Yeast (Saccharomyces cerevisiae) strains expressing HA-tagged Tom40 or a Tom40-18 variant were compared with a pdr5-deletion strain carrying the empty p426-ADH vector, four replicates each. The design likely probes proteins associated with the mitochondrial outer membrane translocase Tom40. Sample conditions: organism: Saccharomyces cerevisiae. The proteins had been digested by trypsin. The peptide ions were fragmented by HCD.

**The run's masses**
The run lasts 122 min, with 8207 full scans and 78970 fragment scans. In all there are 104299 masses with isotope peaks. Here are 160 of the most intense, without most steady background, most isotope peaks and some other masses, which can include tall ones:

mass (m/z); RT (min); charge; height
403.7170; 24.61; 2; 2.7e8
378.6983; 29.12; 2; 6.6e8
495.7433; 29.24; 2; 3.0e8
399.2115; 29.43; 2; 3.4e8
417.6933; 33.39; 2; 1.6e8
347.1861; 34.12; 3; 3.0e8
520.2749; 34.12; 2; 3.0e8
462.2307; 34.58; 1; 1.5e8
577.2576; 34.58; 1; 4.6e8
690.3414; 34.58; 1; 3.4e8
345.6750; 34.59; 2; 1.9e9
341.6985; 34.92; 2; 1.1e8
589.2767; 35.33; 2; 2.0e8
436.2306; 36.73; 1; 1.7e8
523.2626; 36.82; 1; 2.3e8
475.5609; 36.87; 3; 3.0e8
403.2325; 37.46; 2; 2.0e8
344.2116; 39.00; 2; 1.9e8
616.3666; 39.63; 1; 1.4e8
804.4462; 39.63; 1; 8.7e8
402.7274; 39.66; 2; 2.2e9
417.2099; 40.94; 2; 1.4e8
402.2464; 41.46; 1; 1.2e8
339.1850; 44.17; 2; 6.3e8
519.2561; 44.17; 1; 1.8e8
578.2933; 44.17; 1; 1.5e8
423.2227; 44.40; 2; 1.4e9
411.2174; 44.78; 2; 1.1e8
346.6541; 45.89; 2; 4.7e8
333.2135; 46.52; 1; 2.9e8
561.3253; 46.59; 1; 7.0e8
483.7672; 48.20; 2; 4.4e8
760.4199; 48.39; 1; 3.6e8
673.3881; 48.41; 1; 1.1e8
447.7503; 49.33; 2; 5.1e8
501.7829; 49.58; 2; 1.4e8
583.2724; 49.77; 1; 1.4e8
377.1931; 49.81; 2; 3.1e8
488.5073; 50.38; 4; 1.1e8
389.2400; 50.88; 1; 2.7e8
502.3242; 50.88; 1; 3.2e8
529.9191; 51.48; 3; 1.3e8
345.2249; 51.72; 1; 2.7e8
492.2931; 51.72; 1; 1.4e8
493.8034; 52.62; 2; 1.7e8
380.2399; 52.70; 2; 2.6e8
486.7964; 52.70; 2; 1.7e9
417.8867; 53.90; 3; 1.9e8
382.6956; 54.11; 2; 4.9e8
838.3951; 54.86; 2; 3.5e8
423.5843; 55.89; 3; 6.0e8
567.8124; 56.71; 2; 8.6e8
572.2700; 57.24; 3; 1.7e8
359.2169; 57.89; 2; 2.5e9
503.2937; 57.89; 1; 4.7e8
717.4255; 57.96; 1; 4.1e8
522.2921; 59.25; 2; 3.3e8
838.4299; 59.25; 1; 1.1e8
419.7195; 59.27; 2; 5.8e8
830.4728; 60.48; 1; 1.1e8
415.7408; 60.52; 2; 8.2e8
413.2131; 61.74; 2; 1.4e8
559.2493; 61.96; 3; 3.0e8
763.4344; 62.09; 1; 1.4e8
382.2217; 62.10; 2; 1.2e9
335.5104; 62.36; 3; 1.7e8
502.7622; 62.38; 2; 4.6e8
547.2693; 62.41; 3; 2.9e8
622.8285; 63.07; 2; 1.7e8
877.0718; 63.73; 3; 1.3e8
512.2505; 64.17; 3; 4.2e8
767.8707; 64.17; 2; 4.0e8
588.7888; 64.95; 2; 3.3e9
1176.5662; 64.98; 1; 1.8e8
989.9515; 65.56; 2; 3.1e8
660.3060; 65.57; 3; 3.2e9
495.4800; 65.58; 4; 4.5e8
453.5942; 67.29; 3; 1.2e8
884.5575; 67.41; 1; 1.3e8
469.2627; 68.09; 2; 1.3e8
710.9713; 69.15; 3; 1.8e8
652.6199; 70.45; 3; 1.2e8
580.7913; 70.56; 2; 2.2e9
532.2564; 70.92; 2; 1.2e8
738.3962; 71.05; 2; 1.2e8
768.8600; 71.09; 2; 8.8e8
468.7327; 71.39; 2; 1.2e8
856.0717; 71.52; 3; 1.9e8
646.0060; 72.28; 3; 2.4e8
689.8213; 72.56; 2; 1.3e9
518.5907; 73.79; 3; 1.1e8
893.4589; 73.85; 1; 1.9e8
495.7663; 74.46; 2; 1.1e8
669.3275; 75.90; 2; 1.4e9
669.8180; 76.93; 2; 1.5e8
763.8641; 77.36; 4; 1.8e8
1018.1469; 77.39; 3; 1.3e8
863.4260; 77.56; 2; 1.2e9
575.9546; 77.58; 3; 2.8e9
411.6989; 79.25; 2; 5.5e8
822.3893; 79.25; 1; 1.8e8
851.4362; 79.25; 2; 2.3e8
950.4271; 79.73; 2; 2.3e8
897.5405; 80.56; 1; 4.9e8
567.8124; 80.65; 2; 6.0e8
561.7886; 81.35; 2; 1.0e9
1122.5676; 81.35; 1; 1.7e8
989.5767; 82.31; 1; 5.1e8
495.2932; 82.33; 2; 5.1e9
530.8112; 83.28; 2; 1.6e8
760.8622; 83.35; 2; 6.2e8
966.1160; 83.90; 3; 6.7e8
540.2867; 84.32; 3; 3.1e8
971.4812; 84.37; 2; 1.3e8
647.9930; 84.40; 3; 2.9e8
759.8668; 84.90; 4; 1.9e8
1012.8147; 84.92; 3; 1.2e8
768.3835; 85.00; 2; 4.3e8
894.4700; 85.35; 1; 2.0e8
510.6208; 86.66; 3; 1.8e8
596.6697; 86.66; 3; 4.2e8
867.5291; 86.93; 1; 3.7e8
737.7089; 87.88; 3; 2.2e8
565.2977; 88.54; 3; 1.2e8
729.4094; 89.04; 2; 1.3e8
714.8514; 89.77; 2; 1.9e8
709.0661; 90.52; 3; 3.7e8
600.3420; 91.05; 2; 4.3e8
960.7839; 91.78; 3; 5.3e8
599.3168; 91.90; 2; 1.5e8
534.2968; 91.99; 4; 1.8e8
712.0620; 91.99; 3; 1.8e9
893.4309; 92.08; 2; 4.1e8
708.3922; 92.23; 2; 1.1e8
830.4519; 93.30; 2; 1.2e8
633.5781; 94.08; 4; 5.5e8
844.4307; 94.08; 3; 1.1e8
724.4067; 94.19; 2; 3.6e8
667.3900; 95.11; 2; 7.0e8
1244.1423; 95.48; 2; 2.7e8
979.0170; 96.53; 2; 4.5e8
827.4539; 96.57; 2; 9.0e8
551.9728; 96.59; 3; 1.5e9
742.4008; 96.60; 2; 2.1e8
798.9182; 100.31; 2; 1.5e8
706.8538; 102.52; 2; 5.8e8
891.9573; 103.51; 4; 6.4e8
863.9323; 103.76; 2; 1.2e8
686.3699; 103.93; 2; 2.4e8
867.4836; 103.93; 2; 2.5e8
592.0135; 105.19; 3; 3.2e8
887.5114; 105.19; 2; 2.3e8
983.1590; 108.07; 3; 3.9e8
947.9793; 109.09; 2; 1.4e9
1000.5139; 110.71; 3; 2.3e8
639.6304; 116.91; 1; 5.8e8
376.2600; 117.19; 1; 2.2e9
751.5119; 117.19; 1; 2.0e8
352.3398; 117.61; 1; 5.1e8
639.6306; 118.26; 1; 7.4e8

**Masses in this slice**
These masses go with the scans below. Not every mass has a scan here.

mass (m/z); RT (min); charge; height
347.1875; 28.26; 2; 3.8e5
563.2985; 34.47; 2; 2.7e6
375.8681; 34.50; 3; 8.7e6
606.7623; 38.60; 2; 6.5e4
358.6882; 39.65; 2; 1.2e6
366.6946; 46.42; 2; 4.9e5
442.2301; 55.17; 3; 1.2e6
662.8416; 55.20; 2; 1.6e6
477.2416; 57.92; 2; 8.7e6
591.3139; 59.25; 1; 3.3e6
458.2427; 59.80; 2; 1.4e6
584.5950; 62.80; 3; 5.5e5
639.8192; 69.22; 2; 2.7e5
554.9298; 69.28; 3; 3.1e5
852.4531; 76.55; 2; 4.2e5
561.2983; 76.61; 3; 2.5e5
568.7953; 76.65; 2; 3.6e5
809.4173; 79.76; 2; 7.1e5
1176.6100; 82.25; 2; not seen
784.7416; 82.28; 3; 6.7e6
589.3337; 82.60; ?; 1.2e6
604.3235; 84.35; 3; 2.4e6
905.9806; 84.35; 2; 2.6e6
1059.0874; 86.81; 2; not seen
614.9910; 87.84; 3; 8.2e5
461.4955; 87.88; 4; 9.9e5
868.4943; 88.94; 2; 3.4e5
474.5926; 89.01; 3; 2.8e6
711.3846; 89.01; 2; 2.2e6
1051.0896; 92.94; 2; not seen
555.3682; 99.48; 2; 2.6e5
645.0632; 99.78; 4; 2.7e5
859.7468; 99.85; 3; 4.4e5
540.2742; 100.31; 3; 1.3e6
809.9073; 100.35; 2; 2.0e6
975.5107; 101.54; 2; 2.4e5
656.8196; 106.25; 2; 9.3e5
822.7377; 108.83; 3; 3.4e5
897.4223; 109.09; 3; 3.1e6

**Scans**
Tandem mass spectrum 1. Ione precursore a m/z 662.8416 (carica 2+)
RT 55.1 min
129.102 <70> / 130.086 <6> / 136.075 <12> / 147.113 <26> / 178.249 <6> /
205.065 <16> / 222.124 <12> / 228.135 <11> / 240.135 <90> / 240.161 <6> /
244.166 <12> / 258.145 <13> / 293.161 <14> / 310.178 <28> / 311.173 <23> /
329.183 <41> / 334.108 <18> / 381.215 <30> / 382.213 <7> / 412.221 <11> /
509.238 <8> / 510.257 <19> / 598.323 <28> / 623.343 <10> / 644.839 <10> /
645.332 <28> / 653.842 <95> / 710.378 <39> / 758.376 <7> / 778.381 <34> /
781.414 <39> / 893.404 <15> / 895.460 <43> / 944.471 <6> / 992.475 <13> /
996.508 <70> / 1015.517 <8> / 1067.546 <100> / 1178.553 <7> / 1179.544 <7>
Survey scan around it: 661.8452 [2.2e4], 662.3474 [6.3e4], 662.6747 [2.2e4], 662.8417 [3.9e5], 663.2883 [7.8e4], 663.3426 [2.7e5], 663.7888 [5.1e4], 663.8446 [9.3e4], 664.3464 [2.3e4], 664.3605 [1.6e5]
Fragment matches:
y1-H2O: 129.102
y1-NH3: 130.086
Imm-Y: 136.075
y1: 147.113
b2-H2O: 240.135
b2: 258.145
y2: 310.178
b3-H2O: 311.173
b3: 329.183
y3: 381.215
b4-H2O: 412.221
y4: 510.257
y11++: 598.323
y5: 623.343
precursor-H2O++: 653.842
y6: 710.378
y7: 781.414
y8: 895.460
b9: 944.471
y9: 996.508
b10: 1015.517
y10: 1067.546
b11: 1178.553
What it could be:
1. EKATNASLEAYK (99%)

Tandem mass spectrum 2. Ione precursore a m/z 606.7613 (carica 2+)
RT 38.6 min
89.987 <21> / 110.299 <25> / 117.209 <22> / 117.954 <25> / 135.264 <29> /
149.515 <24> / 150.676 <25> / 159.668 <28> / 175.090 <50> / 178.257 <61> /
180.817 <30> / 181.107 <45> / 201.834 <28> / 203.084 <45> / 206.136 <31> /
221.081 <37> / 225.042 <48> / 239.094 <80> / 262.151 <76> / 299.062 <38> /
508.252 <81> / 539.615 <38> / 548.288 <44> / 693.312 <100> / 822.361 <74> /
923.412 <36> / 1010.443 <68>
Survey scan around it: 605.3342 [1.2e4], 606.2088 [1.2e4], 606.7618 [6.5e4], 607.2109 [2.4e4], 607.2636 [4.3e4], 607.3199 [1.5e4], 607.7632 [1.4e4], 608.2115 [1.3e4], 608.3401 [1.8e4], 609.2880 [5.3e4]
Fragment matches:
a2: 175.090
b2: 203.084
y2: 262.151
y7: 693.312
y8: 822.361
y9: 923.412
y10: 1010.443
What it could be:
1. MASTEGTTGDSR (90%)

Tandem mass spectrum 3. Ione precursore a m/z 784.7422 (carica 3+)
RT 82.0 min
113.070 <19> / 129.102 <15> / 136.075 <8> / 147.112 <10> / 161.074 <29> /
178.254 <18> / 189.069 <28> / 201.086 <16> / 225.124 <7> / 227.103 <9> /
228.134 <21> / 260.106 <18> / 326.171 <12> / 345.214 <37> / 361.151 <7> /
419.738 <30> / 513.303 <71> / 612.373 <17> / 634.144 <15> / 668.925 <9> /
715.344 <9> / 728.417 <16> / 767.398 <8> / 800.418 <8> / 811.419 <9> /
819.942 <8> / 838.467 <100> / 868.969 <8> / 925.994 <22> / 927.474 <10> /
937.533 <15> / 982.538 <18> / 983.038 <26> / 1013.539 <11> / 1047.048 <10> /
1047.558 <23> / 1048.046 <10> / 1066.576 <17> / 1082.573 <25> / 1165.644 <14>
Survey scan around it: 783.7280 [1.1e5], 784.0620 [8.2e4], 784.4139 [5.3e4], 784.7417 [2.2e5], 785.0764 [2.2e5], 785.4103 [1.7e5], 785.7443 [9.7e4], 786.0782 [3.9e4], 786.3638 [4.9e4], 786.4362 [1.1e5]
Fragment matches:
y1-H2O: 129.102
y1: 147.112
a2: 161.074
b2: 189.069
internal-AE: 201.086
internal-PE: 227.103
internal-LN: 228.134
b3: 260.106
internal-EVP: 326.171
y3: 345.214
y8++: 419.738
y5: 513.303
y6: 612.373
b7: 715.344
y8: 838.467
y16++: 868.969
y17++: 925.994
y9: 937.533
y18++: 982.538
y18++ iso1: 983.038
y19++: 1047.048
y19++ iso1: 1047.558
y10: 1066.576
y20++: 1082.573
y11: 1165.644
What it could be:
1. GMAELNVQESKVEVPEVPAPTK (99%)

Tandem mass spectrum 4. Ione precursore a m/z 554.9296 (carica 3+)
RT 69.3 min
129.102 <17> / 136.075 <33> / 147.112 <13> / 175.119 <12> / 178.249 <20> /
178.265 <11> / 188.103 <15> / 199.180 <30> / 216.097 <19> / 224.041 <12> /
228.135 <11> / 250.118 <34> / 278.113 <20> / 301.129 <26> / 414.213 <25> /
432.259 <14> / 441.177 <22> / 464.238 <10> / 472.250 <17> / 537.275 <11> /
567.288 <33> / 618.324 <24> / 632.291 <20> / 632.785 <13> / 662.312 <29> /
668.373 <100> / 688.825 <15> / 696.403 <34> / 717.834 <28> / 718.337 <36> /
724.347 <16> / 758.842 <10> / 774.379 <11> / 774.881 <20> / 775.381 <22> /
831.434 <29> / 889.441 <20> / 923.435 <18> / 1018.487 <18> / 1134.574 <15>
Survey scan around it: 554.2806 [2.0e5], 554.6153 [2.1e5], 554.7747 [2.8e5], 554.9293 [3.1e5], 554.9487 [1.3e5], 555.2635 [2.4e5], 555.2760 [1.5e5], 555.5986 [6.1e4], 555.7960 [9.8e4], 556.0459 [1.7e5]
Fragment matches:
y1-H2O: 129.102
y1: 147.112
a2: 188.103
b2: 216.097
y3: 432.259
y10++: 632.291
y5: 662.312
y11++: 688.825
y12++: 724.347
b13++: 758.842
y13++: 774.881
y6: 775.381
y7: 889.441
y8: 1018.487
What it could be:
1. NTALNMENLDDERK (99%)
Likely also present: NYYPVPEAR [z=2] - y1 175.119, b2 278.113, b3 441.177, y4 472.250, y6 668.373, y7 831.434

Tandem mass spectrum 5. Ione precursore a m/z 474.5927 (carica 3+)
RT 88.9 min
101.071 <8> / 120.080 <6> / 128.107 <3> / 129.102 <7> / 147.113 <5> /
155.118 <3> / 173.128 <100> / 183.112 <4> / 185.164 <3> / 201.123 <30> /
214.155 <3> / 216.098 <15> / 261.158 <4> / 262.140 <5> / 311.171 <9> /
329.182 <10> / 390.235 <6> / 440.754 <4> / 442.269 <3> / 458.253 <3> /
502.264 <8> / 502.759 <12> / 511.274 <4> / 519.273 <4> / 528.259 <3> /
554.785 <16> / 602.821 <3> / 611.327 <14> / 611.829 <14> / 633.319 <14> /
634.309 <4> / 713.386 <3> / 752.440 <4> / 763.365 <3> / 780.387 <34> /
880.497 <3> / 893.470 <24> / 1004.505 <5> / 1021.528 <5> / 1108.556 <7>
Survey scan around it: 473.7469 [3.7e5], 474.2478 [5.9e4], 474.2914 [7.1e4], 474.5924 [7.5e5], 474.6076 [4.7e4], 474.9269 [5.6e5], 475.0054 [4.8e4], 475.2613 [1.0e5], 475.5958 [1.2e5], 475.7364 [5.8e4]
Fragment matches:
Imm-Q: 101.071
Imm-F: 120.080
y1-H2O: 129.102
y1: 147.113
a2: 173.128
b2-H2O: 183.112
b2: 201.123
internal-SQ: 216.098
internal-IF: 261.158
y2: 262.140
internal-LSQ-H2O: 311.171
internal-LSQ: 329.182
y3: 390.235
internal-LSQI: 442.269
y8-H2O++: 502.264
y8-NH3++: 502.759
y8++: 511.274
y4: 519.273
y9++: 554.785
y10++: 611.327
y10++ iso1: 611.829
y5: 633.319
y6-NH3: 763.365
y6: 780.387
y7: 893.470
y8-NH3: 1004.505
y8: 1021.528
y9: 1108.556
What it could be:
1. TVLSQIFNEKDK (99%)

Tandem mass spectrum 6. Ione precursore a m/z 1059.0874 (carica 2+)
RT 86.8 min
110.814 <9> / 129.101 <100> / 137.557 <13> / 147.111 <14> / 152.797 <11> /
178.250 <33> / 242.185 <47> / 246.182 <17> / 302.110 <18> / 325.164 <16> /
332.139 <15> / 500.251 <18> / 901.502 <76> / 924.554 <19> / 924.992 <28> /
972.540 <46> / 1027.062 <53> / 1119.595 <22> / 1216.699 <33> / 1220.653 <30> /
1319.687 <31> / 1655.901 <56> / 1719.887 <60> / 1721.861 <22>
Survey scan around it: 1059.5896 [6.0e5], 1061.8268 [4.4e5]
Fragment matches:
a2: 129.101
y1: 147.111
a3: 242.185
y2: 246.182
internal-PGM[+15.9949]VV: 500.251
y9: 901.502
y10: 972.540
y11: 1119.595
b12: 1216.699
y12: 1220.653
y17-CH4SO: 1655.901
y17: 1719.887
What it could be:
1. GVIKPGM[+15.9949]VVTFAPAGVTTEVK (85%)
2. something unlisted (15%)

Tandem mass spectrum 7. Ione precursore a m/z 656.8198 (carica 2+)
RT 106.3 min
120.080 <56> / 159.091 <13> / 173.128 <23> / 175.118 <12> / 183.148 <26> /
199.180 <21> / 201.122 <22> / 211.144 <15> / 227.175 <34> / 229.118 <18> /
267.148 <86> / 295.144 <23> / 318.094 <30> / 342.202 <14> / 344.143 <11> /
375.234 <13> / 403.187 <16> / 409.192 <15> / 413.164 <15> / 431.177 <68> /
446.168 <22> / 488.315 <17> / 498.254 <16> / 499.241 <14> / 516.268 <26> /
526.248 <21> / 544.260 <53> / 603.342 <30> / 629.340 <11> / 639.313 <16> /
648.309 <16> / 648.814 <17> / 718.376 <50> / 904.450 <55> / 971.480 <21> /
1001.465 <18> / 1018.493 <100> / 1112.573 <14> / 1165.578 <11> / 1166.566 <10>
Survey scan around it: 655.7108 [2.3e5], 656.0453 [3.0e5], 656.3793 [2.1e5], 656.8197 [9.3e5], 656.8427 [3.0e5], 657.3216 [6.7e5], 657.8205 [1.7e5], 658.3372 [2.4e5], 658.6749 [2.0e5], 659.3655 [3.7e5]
Fragment matches:
Imm-F: 120.080
Imm-W: 159.091
internal-IS-CO: 173.128
y1: 175.118
internal-II-CO: 199.180
internal-IS: 201.122
internal-II: 227.175
internal-DI: 229.118
a2: 267.148
b2: 295.144
internal-DII: 342.202
internal-DDI: 344.143
y3: 375.234
b3: 409.192
y4: 488.315
y5: 603.342
precursor-NH3++: 648.309
precursor-NH3++ iso1: 648.814
y6: 718.376
y7: 904.450
y8-NH3: 1001.465
y8: 1018.493
y9: 1165.578
What it could be:
1. FFNWDDIISR (99%)

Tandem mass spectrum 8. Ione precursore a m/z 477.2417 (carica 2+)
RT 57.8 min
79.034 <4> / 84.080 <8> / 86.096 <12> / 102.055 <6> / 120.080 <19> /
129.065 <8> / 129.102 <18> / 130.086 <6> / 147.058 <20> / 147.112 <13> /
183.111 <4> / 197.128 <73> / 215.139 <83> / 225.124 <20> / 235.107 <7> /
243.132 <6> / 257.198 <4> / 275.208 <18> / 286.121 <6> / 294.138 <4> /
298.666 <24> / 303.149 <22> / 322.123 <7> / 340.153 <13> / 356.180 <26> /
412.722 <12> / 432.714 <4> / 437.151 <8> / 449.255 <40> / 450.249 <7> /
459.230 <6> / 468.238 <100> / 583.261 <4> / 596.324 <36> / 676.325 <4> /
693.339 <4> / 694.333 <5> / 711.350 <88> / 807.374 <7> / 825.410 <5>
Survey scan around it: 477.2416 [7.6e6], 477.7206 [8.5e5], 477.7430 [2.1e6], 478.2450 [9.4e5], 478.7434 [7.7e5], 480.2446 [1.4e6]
Fragment matches:
Imm-K-NH3: 84.080
Imm-L/I: 86.096
a1: 102.055
Imm-F: 120.080
y1-H2O: 129.102
y1-NH3: 130.086
y1: 147.112
a2: 215.139
b2-H2O: 225.124
b2: 243.132
y2-H2O: 257.198
y2: 275.208
y4++: 298.666
internal-C[+71.0371]K: 303.149
internal-FC[+71.0371]: 322.123
b3-H2O: 340.153
y5++: 356.180
y6++: 412.722
internal-DFC[+71.0371]: 437.151
y3: 449.255
precursor-H2O++: 468.238
y4: 596.324
y5-H2O: 693.339
y5-NH3: 694.333
y5: 711.350
b6: 807.374
What it could be:
1. EIDFC[+71.0371]KK (90%)

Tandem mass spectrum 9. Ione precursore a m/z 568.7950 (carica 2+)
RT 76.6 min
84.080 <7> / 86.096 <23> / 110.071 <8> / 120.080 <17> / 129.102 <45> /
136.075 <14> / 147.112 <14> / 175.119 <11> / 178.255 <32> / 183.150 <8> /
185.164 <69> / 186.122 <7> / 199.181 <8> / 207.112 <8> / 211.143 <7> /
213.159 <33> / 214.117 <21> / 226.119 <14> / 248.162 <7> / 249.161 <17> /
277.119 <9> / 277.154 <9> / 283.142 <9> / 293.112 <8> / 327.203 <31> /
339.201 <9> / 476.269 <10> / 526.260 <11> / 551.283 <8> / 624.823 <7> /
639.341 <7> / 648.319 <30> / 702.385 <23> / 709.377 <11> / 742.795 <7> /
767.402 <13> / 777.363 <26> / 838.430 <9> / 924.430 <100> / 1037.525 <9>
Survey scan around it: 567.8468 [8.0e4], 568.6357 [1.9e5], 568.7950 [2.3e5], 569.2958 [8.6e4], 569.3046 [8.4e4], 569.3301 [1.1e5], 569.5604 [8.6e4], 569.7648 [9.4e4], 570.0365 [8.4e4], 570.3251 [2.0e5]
Fragment matches:
Imm-K-NH3: 84.080
Imm-L/I: 86.096
Imm-F: 120.080
y1-H2O: 129.102
y1: 147.112
a2: 185.164
b2: 213.159
internal-FE: 277.119
y4: 476.269
y6: 648.319
y7: 777.363
y8: 924.430
y9: 1037.525
What it could be:
1. VIFEGDESLK (99%)

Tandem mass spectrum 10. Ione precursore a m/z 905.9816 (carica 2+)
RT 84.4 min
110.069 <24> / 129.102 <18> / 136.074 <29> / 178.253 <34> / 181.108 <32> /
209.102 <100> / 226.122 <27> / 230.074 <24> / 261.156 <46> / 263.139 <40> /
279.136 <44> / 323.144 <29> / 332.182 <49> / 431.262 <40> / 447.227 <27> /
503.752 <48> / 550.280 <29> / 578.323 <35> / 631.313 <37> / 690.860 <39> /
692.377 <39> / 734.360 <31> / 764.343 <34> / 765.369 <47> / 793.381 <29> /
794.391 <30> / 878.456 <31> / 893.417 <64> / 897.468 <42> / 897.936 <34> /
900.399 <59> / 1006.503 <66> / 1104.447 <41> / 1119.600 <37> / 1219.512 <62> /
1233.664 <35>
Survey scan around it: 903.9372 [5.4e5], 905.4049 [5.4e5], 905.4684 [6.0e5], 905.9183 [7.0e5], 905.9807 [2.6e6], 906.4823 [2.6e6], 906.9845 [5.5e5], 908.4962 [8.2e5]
Fragment matches:
Imm-H: 110.069
y1-H2O: 129.102
a2: 181.108
b2: 209.102
y2: 261.156
b3: 323.144
y4: 431.262
b9++: 503.752
b5: 550.280
y5: 578.323
b12++: 690.860
y6: 692.377
b7: 765.369
b8: 893.417
precursor-NH3++: 897.468
b9: 1006.503
b10: 1119.600
What it could be:
1. HANLNNTQIINFVANK (99%)

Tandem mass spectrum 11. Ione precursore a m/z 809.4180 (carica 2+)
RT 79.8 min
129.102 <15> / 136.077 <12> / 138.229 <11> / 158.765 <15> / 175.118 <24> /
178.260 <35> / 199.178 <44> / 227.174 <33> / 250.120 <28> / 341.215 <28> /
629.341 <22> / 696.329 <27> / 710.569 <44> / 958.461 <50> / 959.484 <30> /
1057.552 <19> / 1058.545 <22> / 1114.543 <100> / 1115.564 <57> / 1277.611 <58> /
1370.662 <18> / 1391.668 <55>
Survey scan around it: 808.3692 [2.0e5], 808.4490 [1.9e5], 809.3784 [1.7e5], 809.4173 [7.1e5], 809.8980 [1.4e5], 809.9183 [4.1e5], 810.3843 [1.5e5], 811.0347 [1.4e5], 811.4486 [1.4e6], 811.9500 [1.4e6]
Fragment matches:
Imm-Y: 136.077
y1: 175.118
a2: 199.178
b2: 227.174
b3: 341.215
y4: 629.341
y11++: 696.329
y7: 958.461
y9: 1114.543
y10: 1277.611
y11: 1391.668
What it could be:
1. LLNYGVDDVYYKR (99%)

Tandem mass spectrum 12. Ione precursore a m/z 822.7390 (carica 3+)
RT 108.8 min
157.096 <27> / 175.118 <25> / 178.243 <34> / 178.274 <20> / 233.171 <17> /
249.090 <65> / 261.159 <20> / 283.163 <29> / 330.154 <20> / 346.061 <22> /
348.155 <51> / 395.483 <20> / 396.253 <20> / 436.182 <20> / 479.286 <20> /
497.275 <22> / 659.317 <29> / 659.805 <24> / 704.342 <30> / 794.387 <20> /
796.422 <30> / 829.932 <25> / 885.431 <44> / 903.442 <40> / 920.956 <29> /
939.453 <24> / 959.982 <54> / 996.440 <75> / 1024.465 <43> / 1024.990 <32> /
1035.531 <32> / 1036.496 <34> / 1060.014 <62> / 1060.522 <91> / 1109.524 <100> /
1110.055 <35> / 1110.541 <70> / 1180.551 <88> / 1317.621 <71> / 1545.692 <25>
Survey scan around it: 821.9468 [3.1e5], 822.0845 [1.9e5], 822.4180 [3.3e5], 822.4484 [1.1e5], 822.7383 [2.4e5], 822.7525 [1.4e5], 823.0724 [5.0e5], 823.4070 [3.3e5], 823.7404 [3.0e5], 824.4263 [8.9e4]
Fragment matches:
y1: 175.118
b2: 249.090
internal-LF: 261.159
b3-H2O: 330.154
b3: 348.155
y11++: 659.317
y6: 704.342
y15++: 903.442
y16++: 959.982
y8: 996.440
b9: 1036.496
y18++: 1060.014
y18++ iso1: 1060.522
y9: 1109.524
y10: 1180.551
y11: 1317.621
What it could be:
1. M[+15.9949]TVAELFLDIHAIYEEQQGSR (99%)

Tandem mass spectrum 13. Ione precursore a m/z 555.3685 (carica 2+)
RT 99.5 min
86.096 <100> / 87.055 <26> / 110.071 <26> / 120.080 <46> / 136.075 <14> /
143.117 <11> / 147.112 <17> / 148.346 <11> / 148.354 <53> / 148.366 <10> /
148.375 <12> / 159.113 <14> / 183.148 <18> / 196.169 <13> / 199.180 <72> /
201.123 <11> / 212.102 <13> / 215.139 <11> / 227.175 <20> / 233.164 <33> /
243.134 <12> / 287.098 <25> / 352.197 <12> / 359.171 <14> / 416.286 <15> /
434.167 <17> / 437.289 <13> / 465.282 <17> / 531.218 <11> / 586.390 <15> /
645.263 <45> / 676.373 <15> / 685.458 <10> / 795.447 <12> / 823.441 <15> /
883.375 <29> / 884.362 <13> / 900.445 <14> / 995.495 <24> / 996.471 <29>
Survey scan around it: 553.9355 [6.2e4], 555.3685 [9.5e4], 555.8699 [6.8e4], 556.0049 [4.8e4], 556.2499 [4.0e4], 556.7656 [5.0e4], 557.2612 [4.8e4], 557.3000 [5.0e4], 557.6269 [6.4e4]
Fragment matches: no ion series assigned
What it could be: unassigned

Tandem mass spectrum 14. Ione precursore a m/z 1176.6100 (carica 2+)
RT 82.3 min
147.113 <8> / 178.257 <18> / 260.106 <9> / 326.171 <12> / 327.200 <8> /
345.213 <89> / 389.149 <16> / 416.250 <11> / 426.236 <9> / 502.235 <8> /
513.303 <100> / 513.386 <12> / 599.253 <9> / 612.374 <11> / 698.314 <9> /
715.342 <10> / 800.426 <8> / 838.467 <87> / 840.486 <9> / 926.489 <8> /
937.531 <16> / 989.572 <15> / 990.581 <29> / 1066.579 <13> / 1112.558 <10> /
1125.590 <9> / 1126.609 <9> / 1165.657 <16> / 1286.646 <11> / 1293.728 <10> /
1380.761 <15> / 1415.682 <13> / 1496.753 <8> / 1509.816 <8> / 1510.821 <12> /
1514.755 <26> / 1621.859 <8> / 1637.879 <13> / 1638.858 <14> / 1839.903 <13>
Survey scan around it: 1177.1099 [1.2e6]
Same neutral mass as scan 3, in a different charge state and at about the same time. The peaks in common include that scan's y1, y3, y5, y6, y8, y9, y10 and y11.
Fragment matches:
y1: 147.113
b3: 260.106
internal-EVP: 326.171
y3-H2O: 327.200
y3: 345.213
b4: 389.149
y4: 416.250
b5: 502.235
y5: 513.303
b6-NH3: 599.253
y6: 612.374
b7-NH3: 698.314
b7: 715.342
y8: 838.467
y9: 937.531
y10: 1066.579
y11: 1165.657
b12: 1286.646
y12: 1293.728
y13: 1380.761
b13: 1415.682
b14-H2O: 1496.753
y14: 1509.816
y14 iso1: 1510.821
b14: 1514.755
y15: 1637.879
b17: 1839.903
What it could be:
1. GMAELNVQESKVEVPEVPAPTK (99%)

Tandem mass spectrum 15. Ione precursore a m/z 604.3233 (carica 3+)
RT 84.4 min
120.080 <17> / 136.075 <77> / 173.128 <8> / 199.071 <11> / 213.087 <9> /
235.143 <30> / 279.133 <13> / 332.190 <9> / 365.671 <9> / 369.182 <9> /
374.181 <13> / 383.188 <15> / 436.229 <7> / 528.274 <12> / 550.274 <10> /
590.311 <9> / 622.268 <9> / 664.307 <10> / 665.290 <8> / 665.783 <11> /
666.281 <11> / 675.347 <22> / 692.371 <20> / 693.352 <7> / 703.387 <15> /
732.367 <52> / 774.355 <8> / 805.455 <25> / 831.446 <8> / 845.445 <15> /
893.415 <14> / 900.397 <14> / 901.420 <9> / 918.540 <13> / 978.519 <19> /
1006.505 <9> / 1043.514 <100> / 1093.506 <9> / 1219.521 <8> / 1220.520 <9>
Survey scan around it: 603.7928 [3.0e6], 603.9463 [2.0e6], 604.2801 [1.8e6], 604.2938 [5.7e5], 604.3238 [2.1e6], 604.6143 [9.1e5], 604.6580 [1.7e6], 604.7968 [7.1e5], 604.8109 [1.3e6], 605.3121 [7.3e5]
Same neutral mass as scan 10, in a different charge state and at about the same time. Recurring here: that scan's b5, b8, b9 and y6.
Fragment matches:
Imm-F: 120.080
y3: 332.190
b7-H2O++: 374.181
b7++: 383.188
b4: 436.229
b5: 550.274
b6: 664.307
y6-NH3: 675.347
y6: 692.371
y7: 805.455
b8: 893.415
y8: 918.540
b9: 1006.505
What it could be:
1. HANLNNTQIINFVANK (99%)

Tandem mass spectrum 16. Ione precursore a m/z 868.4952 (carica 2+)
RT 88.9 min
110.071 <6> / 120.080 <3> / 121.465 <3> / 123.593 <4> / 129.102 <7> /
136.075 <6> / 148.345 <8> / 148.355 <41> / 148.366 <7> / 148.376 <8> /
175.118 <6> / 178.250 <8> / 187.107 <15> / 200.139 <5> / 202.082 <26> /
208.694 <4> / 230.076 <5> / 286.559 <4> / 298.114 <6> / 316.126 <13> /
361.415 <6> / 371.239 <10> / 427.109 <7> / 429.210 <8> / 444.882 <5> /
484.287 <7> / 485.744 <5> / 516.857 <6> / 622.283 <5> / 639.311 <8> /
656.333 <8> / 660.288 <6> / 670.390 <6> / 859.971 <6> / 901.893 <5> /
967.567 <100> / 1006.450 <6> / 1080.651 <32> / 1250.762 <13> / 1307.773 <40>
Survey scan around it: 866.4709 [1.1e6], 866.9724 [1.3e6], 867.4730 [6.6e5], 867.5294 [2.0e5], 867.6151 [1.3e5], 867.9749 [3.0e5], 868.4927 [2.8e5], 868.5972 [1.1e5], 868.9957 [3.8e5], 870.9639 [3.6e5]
Fragment matches:
y1: 175.118
b2: 202.082
b3-H2O: 298.114
b3: 316.126
y3: 371.239
b4: 429.210
y9++: 484.287
b7-NH3: 639.311
b7: 656.333
y6: 670.390
precursor-NH3++: 859.971
y9: 967.567
y10: 1080.651
y12: 1250.762
y13: 1307.773
What it could be:
1. NSNLGGIIPTVNGKPVR (99%)

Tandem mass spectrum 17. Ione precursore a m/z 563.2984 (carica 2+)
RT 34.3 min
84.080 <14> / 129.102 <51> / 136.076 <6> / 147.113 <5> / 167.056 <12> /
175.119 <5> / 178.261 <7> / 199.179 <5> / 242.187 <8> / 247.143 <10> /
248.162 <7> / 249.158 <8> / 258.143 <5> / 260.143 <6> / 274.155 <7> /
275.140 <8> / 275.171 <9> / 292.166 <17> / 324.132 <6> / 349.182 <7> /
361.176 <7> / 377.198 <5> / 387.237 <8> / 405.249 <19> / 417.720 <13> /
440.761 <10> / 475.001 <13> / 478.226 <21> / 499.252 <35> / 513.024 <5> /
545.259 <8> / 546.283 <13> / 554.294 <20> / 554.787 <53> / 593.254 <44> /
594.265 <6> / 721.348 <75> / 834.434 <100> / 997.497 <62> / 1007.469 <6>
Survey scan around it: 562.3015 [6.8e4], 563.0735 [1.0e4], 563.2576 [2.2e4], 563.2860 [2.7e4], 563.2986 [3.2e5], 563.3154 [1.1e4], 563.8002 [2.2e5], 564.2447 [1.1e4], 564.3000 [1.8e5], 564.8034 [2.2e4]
Fragment matches:
Imm-K-NH3: 84.080
Imm-Y: 136.076
y1: 175.119
internal-IK: 242.187
b2-H2O: 274.155
b2-NH3: 275.140
b2: 292.166
y3: 349.182
y6++: 361.176
b3-H2O: 387.237
b3: 405.249
y7++: 417.720
y4: 478.226
y8++: 499.252
precursor-H2O++: 554.294
precursor-NH3++: 554.787
y5: 593.254
y6: 721.348
y7: 834.434
y8: 997.497
What it could be:
1. KYIKDESSR (99%)

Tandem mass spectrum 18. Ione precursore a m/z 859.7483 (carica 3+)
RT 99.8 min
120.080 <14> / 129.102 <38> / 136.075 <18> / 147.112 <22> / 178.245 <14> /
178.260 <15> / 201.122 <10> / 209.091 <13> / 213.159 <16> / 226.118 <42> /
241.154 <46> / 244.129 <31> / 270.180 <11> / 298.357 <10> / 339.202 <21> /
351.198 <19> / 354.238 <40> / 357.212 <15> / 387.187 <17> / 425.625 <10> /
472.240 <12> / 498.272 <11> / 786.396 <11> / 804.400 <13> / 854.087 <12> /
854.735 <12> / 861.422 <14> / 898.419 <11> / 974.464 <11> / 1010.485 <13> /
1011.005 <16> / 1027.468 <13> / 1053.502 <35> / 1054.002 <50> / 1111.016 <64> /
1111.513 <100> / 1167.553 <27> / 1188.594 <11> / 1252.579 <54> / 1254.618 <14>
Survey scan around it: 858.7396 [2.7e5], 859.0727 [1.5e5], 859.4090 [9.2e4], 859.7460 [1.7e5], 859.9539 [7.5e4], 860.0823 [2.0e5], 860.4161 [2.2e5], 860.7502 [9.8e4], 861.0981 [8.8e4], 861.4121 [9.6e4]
Fragment matches:
Imm-F: 120.080
y1-H2O: 129.102
Imm-Y: 136.075
y1: 147.112
b2-H2O: 226.118
b2: 244.129
b3-H2O: 339.202
y3: 351.198
b3: 357.212
internal-LN[+0.9840]SA: 387.187
b4: 472.240
y4: 498.272
y15++: 974.464
y17++: 1053.502
y17++ iso1: 1054.002
y18++: 1111.016
y18++ iso1: 1111.513
y19++: 1167.553
What it could be:
1. DKLN[+0.9840]SAIVYDRDFQYSYFGFK (90%)

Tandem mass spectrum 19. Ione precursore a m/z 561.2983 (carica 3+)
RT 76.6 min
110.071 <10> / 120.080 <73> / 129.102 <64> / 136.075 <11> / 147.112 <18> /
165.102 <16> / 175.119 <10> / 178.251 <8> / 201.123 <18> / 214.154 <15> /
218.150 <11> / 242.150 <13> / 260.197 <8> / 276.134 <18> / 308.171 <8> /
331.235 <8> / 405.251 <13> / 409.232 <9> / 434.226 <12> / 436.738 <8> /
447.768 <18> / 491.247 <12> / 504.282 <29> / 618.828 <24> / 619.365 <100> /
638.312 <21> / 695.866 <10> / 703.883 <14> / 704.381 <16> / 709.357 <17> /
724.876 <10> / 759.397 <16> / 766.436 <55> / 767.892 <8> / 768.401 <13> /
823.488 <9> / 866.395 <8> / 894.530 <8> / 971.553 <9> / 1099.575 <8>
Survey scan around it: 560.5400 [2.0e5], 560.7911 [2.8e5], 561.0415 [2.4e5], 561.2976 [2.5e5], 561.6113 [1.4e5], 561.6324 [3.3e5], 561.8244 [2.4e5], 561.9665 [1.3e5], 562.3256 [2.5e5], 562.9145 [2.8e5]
Fragment matches:
Imm-H: 110.071
Imm-F: 120.080
y1-H2O: 129.102
y1: 147.112
y2: 260.197
b2: 276.134
internal-AVH: 308.171
y3: 331.235
y10++: 618.828
y12++: 703.883
y12++ iso1: 704.381
b13-H2O++: 759.397
b13++: 768.401
y7: 823.488
What it could be:
1. FQAVHEFQNLHALK (99%)

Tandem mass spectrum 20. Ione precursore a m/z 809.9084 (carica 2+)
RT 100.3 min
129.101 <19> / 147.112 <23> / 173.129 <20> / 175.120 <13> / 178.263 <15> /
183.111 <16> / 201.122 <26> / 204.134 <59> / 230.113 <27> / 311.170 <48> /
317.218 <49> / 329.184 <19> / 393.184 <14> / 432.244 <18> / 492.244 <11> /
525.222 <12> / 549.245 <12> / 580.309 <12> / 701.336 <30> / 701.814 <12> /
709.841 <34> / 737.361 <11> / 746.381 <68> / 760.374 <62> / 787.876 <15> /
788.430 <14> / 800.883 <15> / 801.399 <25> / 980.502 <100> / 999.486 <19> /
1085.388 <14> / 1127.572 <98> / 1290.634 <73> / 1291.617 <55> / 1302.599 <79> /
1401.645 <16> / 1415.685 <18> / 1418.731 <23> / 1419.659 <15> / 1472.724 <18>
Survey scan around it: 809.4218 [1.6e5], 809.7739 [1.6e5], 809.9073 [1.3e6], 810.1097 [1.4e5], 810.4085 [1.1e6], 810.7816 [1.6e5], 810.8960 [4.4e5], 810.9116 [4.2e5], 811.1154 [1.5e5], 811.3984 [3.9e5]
Fragment matches:
y1-H2O: 129.101
y1: 147.112
a2: 173.129
b2-H2O: 183.111
b2: 201.122
y2: 204.134
internal-TQ: 230.113
b3-H2O: 311.170
y3: 317.218
b3: 329.184
y4: 432.244
b4: 492.244
y12-NH3++: 701.336
y12++: 709.841
y13++: 760.374
precursor-NH3++: 801.399
y9: 980.502
y10: 1127.572
y11: 1290.634
b11: 1302.599
y12-NH3: 1401.645
b12: 1415.685
b13: 1472.724
What it could be:
1. VTQYFGLLNEDLGK + a sodium ion in place of a proton (+21.982 Da) (site open) (90%)

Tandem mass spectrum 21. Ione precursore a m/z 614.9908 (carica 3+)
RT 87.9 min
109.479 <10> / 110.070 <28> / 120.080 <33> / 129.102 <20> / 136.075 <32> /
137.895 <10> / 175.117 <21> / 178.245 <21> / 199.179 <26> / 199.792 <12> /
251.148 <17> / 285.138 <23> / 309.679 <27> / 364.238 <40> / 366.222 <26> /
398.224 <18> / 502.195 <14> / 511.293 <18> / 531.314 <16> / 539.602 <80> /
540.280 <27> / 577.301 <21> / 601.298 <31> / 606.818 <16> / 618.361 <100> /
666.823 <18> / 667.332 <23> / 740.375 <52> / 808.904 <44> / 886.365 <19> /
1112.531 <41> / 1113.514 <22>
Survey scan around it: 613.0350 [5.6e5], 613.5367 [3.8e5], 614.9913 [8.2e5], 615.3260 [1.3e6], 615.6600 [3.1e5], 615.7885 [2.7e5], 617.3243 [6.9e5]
Fragment matches:
Imm-H: 110.070
Imm-F: 120.080
y1: 175.117
a2: 199.179
internal-LH: 251.148
y5++: 309.679
b3: 364.238
y6++: 366.222
b4: 511.293
y13+++: 539.602
y10-H2O++: 601.298
y5: 618.361
y11++: 666.823
y12++: 740.375
y13++: 808.904
b9: 1112.531
What it could be:
1. ILHFLEEDDISDKIR (90%)

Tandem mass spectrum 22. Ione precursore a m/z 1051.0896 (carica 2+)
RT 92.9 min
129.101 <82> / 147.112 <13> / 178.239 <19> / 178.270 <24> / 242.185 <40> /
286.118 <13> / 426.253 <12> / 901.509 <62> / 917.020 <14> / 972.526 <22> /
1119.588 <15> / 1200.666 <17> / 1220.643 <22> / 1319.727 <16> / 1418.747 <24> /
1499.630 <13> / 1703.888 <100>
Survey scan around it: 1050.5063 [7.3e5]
Relative to scan 6, this peptide measures about 16.00 Da lighter. The peaks in common include scan 6's y1, y9, y10, y11 and y12. Shifted by that mass: scan 6's y17 to 1703.888.
Fragment matches:
a2: 129.101
y1: 147.112
a3: 242.185
internal-PGM: 286.118
y9: 901.509
y10: 972.526
y11: 1119.588
b12: 1200.666
y12: 1220.643
y13: 1319.727
y17: 1703.888
What it could be:
1. GVIKPGMVVTFAPAGVTTEVK (90%)

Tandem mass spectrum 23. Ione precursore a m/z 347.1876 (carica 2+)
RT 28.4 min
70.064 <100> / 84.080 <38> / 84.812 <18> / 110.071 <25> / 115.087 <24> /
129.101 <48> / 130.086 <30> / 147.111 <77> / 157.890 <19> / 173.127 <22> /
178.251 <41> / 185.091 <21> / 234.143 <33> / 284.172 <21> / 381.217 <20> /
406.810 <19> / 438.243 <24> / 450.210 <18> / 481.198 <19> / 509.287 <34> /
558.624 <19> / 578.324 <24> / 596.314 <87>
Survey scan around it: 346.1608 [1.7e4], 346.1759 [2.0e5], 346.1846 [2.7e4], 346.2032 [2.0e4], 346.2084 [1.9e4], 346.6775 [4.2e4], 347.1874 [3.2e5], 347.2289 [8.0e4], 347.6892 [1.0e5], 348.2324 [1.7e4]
Fragment matches:
Imm-P: 70.064
Imm-K-NH3: 84.080
Imm-H: 110.071
y1-H2O: 129.101
y1-NH3: 130.086
y1: 147.111
b2: 185.091
y2: 284.172
y3: 381.217
y4: 438.243
y5: 509.287
y6: 596.314
What it could be:
1. PSAGPHK (99%)

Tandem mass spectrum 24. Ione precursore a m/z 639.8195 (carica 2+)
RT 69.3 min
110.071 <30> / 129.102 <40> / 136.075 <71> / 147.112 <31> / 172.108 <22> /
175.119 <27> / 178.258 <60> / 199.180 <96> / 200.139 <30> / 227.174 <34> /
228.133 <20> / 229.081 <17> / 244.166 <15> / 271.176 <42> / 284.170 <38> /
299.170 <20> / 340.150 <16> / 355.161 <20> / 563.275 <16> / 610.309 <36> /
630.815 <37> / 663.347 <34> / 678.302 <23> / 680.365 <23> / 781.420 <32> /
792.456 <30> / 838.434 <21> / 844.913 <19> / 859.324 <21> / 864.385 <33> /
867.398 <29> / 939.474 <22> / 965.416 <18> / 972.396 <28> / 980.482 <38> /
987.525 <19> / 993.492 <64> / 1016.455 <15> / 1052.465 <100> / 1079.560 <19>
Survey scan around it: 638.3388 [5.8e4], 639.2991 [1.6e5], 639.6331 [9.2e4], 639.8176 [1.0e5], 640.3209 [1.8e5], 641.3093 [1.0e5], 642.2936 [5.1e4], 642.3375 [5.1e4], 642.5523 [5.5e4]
Fragment matches:
y1-H2O: 129.102
y1: 147.112
a2: 199.180
b2: 227.174
y5: 563.275
precursor-H2O++: 630.815
y6: 678.302
y7: 864.385
y8: 965.416
y9: 1052.465
What it could be:
1. LISTWDQNSSK (99%)

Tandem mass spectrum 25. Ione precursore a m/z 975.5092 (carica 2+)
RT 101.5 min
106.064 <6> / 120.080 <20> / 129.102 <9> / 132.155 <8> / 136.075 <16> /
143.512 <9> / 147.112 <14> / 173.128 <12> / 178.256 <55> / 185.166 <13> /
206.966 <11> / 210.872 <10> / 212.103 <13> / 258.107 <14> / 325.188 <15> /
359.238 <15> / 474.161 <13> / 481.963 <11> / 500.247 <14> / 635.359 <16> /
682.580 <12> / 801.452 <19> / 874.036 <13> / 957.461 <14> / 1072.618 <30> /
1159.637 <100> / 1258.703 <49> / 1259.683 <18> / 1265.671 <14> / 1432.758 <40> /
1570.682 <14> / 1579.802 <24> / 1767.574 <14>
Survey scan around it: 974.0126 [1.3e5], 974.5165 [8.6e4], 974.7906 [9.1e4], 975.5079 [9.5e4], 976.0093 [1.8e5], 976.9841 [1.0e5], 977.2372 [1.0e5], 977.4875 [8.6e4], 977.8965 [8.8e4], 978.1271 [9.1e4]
Fragment matches:
Imm-F: 120.080
b3: 258.107
y3: 359.238
b5-H2O: 500.247
y7: 801.452
y11: 1159.637
y12: 1258.703
y13: 1432.758
y14: 1579.802
What it could be:
1. EAGLFC[+71.0371]VSGTLSNQIAIR (90%)

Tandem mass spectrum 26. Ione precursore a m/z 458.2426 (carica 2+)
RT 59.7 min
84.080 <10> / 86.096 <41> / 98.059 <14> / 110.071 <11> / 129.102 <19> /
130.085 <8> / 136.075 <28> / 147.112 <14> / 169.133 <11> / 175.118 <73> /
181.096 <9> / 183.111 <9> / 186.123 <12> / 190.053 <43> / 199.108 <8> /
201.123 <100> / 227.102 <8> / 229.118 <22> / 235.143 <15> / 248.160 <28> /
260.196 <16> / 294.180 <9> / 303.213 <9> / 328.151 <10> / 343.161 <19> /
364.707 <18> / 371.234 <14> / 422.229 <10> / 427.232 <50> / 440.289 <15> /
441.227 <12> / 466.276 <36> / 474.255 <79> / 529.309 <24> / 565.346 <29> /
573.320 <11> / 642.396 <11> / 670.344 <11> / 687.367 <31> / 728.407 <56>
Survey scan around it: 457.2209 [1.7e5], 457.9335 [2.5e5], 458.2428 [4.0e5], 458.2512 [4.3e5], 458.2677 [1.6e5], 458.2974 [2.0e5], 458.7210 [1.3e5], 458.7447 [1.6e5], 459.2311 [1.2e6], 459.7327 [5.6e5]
Fragment matches:
Imm-K-NH3: 84.080
Imm-L/I: 86.096
y1-H2O: 129.102
y1-NH3: 130.085
y1: 147.112
a2: 201.123
b2: 229.118
y2: 248.160
internal-PET: 328.151
b3: 343.161
y4: 474.255
y5: 573.320
y6-NH3: 670.344
y6: 687.367
What it could be:
1. DLNVPETK (99%)

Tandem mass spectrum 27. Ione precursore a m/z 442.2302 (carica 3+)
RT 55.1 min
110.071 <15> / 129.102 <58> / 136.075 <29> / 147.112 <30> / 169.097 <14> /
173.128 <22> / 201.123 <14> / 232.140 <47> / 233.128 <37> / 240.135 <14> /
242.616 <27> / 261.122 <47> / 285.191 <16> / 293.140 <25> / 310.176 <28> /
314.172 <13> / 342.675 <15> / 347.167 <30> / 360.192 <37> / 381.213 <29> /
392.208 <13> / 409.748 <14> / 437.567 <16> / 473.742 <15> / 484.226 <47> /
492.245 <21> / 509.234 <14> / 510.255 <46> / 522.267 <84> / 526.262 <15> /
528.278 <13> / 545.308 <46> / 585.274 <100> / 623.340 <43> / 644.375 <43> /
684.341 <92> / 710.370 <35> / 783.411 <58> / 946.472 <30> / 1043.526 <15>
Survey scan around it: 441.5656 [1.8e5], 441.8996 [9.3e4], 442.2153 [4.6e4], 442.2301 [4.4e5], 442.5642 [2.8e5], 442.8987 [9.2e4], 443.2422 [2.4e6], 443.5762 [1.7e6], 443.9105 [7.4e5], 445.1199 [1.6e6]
The same neutral mass as scan 1, at another charge and at about the same time. Shared peaks include that scan's y1, y2, y3, y4, y5 and y6.
Fragment matches:
y1-H2O: 129.102
Imm-Y: 136.075
y1: 147.112
b2-H2O: 240.135
y2: 310.176
internal-LEA: 314.172
y3: 381.213
y4-H2O: 492.245
y4: 510.255
b5-H2O: 526.262
y5: 623.340
y6: 710.370
What it could be:
1. EKATNASLEAYK (99%)

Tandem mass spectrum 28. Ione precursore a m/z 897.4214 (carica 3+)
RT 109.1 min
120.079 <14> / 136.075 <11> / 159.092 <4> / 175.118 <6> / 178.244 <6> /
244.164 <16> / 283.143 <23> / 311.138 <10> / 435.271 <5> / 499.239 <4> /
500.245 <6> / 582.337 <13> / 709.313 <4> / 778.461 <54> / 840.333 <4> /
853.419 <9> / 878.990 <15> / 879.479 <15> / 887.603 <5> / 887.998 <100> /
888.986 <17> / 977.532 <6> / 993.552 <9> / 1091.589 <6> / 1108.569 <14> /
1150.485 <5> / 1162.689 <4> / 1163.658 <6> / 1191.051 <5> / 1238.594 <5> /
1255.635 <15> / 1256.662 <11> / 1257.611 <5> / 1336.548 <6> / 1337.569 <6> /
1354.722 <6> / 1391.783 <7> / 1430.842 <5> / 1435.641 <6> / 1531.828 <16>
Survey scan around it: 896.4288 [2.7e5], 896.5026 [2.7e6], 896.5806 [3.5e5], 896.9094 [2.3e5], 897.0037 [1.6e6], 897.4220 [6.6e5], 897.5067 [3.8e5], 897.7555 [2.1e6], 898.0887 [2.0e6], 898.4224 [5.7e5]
Fragment matches:
Imm-F: 120.079
Imm-Y: 136.075
Imm-W: 159.092
y1: 175.118
a2: 283.143
b2: 311.138
y3: 435.271
y4: 582.337
b11-H2O++: 709.313
y6: 778.461
b13-H2O++: 840.333
y8: 993.552
y9: 1108.569
y10: 1255.635
b10: 1336.548
y11: 1354.722
What it could be:
1. FYTEWGNHDWVFN[+0.9840]NTPVFFLR (85%)
2. something unlisted (15%)

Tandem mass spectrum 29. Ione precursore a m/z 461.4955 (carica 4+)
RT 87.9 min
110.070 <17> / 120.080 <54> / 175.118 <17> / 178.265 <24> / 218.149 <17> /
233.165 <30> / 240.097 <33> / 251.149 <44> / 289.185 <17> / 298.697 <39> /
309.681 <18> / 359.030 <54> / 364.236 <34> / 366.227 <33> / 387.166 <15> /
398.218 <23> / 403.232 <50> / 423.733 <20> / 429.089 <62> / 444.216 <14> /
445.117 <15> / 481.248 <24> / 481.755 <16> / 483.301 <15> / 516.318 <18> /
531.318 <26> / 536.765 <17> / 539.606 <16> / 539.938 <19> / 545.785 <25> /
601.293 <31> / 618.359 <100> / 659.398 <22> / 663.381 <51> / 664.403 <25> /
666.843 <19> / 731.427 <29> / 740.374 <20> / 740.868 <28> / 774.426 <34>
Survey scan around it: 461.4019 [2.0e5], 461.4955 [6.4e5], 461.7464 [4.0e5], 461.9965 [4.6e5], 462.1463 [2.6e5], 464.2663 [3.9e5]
Same neutral mass as scan 21, at another charge and at about the same time. Shared peaks include scan 21's b3, y1, y5, y5++, y6++, y12++ and y13+++.
Fragment matches:
Imm-H: 110.070
Imm-F: 120.080
y1: 175.118
internal-LH: 251.149
y5++: 309.681
b3: 364.236
y6++: 366.227
internal-LHF: 398.218
y7++: 423.733
y8++: 481.248
y4: 531.318
y9-H2O++: 536.765
y13+++: 539.606
y13+++ iso1: 539.938
y10-H2O++: 601.293
y5: 618.359
y11++: 666.843
y6: 731.427
y12++: 740.374
What it could be:
1. ILHFLEEDDISDKIR (99%)

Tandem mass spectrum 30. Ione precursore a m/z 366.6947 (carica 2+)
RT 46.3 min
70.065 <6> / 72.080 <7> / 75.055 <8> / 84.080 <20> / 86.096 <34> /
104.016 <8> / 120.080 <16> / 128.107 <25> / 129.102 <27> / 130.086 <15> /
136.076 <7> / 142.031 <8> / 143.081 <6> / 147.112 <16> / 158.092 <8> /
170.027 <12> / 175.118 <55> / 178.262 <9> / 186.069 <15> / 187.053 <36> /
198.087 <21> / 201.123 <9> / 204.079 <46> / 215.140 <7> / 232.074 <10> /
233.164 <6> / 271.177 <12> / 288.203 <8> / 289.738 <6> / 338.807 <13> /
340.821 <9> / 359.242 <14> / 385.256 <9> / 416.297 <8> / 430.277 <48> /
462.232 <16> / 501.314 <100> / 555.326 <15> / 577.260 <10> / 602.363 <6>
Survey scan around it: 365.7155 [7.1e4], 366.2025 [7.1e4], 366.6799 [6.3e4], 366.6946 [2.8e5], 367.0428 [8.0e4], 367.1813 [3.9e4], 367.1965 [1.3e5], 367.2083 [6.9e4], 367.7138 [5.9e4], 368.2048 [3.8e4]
Fragment matches:
Imm-L/I: 86.096
internal-AA: 143.081
y1-NH3: 158.092
y1: 175.118
a2: 204.079
b2: 232.074
y2-NH3: 271.177
y2: 288.203
y3: 359.242
y4: 430.277
y5: 501.314
What it could be:
1. GC[+71.0371]AAALR (90%)

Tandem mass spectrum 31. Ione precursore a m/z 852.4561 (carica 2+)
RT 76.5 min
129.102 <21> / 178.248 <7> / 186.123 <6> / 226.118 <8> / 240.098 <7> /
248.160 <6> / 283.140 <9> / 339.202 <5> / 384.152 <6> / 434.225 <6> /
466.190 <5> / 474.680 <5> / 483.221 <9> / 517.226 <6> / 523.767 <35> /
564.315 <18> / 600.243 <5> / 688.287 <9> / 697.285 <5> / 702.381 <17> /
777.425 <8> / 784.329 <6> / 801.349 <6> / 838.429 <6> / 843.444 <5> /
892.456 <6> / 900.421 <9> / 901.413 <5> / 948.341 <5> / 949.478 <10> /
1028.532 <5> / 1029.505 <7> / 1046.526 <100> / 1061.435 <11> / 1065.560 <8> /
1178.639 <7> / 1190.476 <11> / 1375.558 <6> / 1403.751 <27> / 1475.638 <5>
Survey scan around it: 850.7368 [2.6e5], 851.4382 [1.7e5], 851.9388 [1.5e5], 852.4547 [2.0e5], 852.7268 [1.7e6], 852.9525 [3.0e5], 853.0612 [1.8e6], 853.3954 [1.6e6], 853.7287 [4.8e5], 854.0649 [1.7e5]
Fragment matches:
y1-H2O: 129.102
y2: 248.160
b3-H2O: 283.140
internal-PQI: 339.202
y4: 434.225
y12++: 702.381
y7: 838.429
precursor-H2O++: 843.444
y9: 1065.560
y10: 1178.639
y12: 1403.751
What it could be:
1. DGKPQIQVEFKGETK (90%)

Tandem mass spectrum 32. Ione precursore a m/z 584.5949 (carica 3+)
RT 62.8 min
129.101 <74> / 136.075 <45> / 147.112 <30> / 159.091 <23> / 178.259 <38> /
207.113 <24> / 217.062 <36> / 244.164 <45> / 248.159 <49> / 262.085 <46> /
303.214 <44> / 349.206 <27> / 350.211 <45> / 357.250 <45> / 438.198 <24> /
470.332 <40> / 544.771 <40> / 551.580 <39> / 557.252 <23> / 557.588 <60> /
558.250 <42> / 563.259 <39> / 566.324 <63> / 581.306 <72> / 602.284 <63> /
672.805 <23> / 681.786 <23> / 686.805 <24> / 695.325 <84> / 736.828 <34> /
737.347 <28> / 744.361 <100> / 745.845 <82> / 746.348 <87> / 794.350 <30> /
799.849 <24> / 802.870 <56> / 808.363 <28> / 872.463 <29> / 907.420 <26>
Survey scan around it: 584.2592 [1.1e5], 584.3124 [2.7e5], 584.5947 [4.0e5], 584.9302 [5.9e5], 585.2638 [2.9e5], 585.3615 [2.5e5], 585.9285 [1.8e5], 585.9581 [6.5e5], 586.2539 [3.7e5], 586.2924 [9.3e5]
Fragment matches:
y1-H2O: 129.101
Imm-Y: 136.075
y1: 147.112
Imm-W: 159.091
b2: 262.085
y2: 303.214
y8++: 544.771
precursor-CH4SO+++: 563.259
y4: 581.306
y9++: 602.284
y10-NH3++: 686.805
y10++: 695.325
y5: 744.361
y11++: 745.845
y11++ iso1: 746.348
y12-NH3++: 794.350
y12++: 802.870
y6: 872.463
What it could be:
1. M[+15.9949]NTWDTDKYYDRK (99%)

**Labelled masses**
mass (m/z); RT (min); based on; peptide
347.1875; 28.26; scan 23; PSAGPHK
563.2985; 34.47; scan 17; KYIKDESSR
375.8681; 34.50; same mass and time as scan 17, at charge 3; KYIKDESSR
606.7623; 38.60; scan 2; MASTEGTTGDSR
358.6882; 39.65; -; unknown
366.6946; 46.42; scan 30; GC[+71.0371]AAALR
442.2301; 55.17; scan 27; EKATNASLEAYK
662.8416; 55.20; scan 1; EKATNASLEAYK
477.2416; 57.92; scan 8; EIDFC[+71.0371]KK
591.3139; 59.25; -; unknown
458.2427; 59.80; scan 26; DLNVPETK
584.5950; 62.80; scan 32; M[+15.9949]NTWDTDKYYDRK
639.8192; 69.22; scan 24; LISTWDQNSSK
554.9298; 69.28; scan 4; NTALNMENLDDERK
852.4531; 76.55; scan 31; DGKPQIQVEFKGETK
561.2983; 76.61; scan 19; FQAVHEFQNLHALK
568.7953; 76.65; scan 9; VIFEGDESLK
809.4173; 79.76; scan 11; LLNYGVDDVYYKR
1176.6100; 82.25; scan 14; GMAELNVQESKVEVPEVPAPTK
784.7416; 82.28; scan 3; GMAELNVQESKVEVPEVPAPTK
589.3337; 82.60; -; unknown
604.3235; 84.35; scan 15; HANLNNTQIINFVANK
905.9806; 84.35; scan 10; HANLNNTQIINFVANK
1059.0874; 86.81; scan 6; GVIKPGM[+15.9949]VVTFAPAGVTTEVK
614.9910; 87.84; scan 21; ILHFLEEDDISDKIR
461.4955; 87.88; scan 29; ILHFLEEDDISDKIR
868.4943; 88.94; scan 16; NSNLGGIIPTVNGKPVR
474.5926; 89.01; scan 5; TVLSQIFNEKDK
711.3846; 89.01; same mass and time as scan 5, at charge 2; TVLSQIFNEKDK
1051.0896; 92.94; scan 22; GVIKPGMVVTFAPAGVTTEVK
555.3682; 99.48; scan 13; unknown
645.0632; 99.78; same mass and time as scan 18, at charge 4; DKLN[+0.9840]SAIVYDRDFQYSYFGFK
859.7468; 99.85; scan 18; DKLN[+0.9840]SAIVYDRDFQYSYFGFK
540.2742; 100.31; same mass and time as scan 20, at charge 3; VTQYFGLLNEDLGK, carrying a sodium ion in place of a proton (+21.982 Da) at an undetermined site
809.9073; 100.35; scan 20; VTQYFGLLNEDLGK + a sodium ion in place of a proton (+21.982 Da) (site open)
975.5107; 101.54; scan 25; EAGLFC[+71.0371]VSGTLSNQIAIR
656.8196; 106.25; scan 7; FFNWDDIISR
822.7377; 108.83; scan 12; M[+15.9949]TVAELFLDIHAIYEEQQGSR
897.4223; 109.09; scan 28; FYTEWGNHDWVFN[+0.9840]NTPVFFLR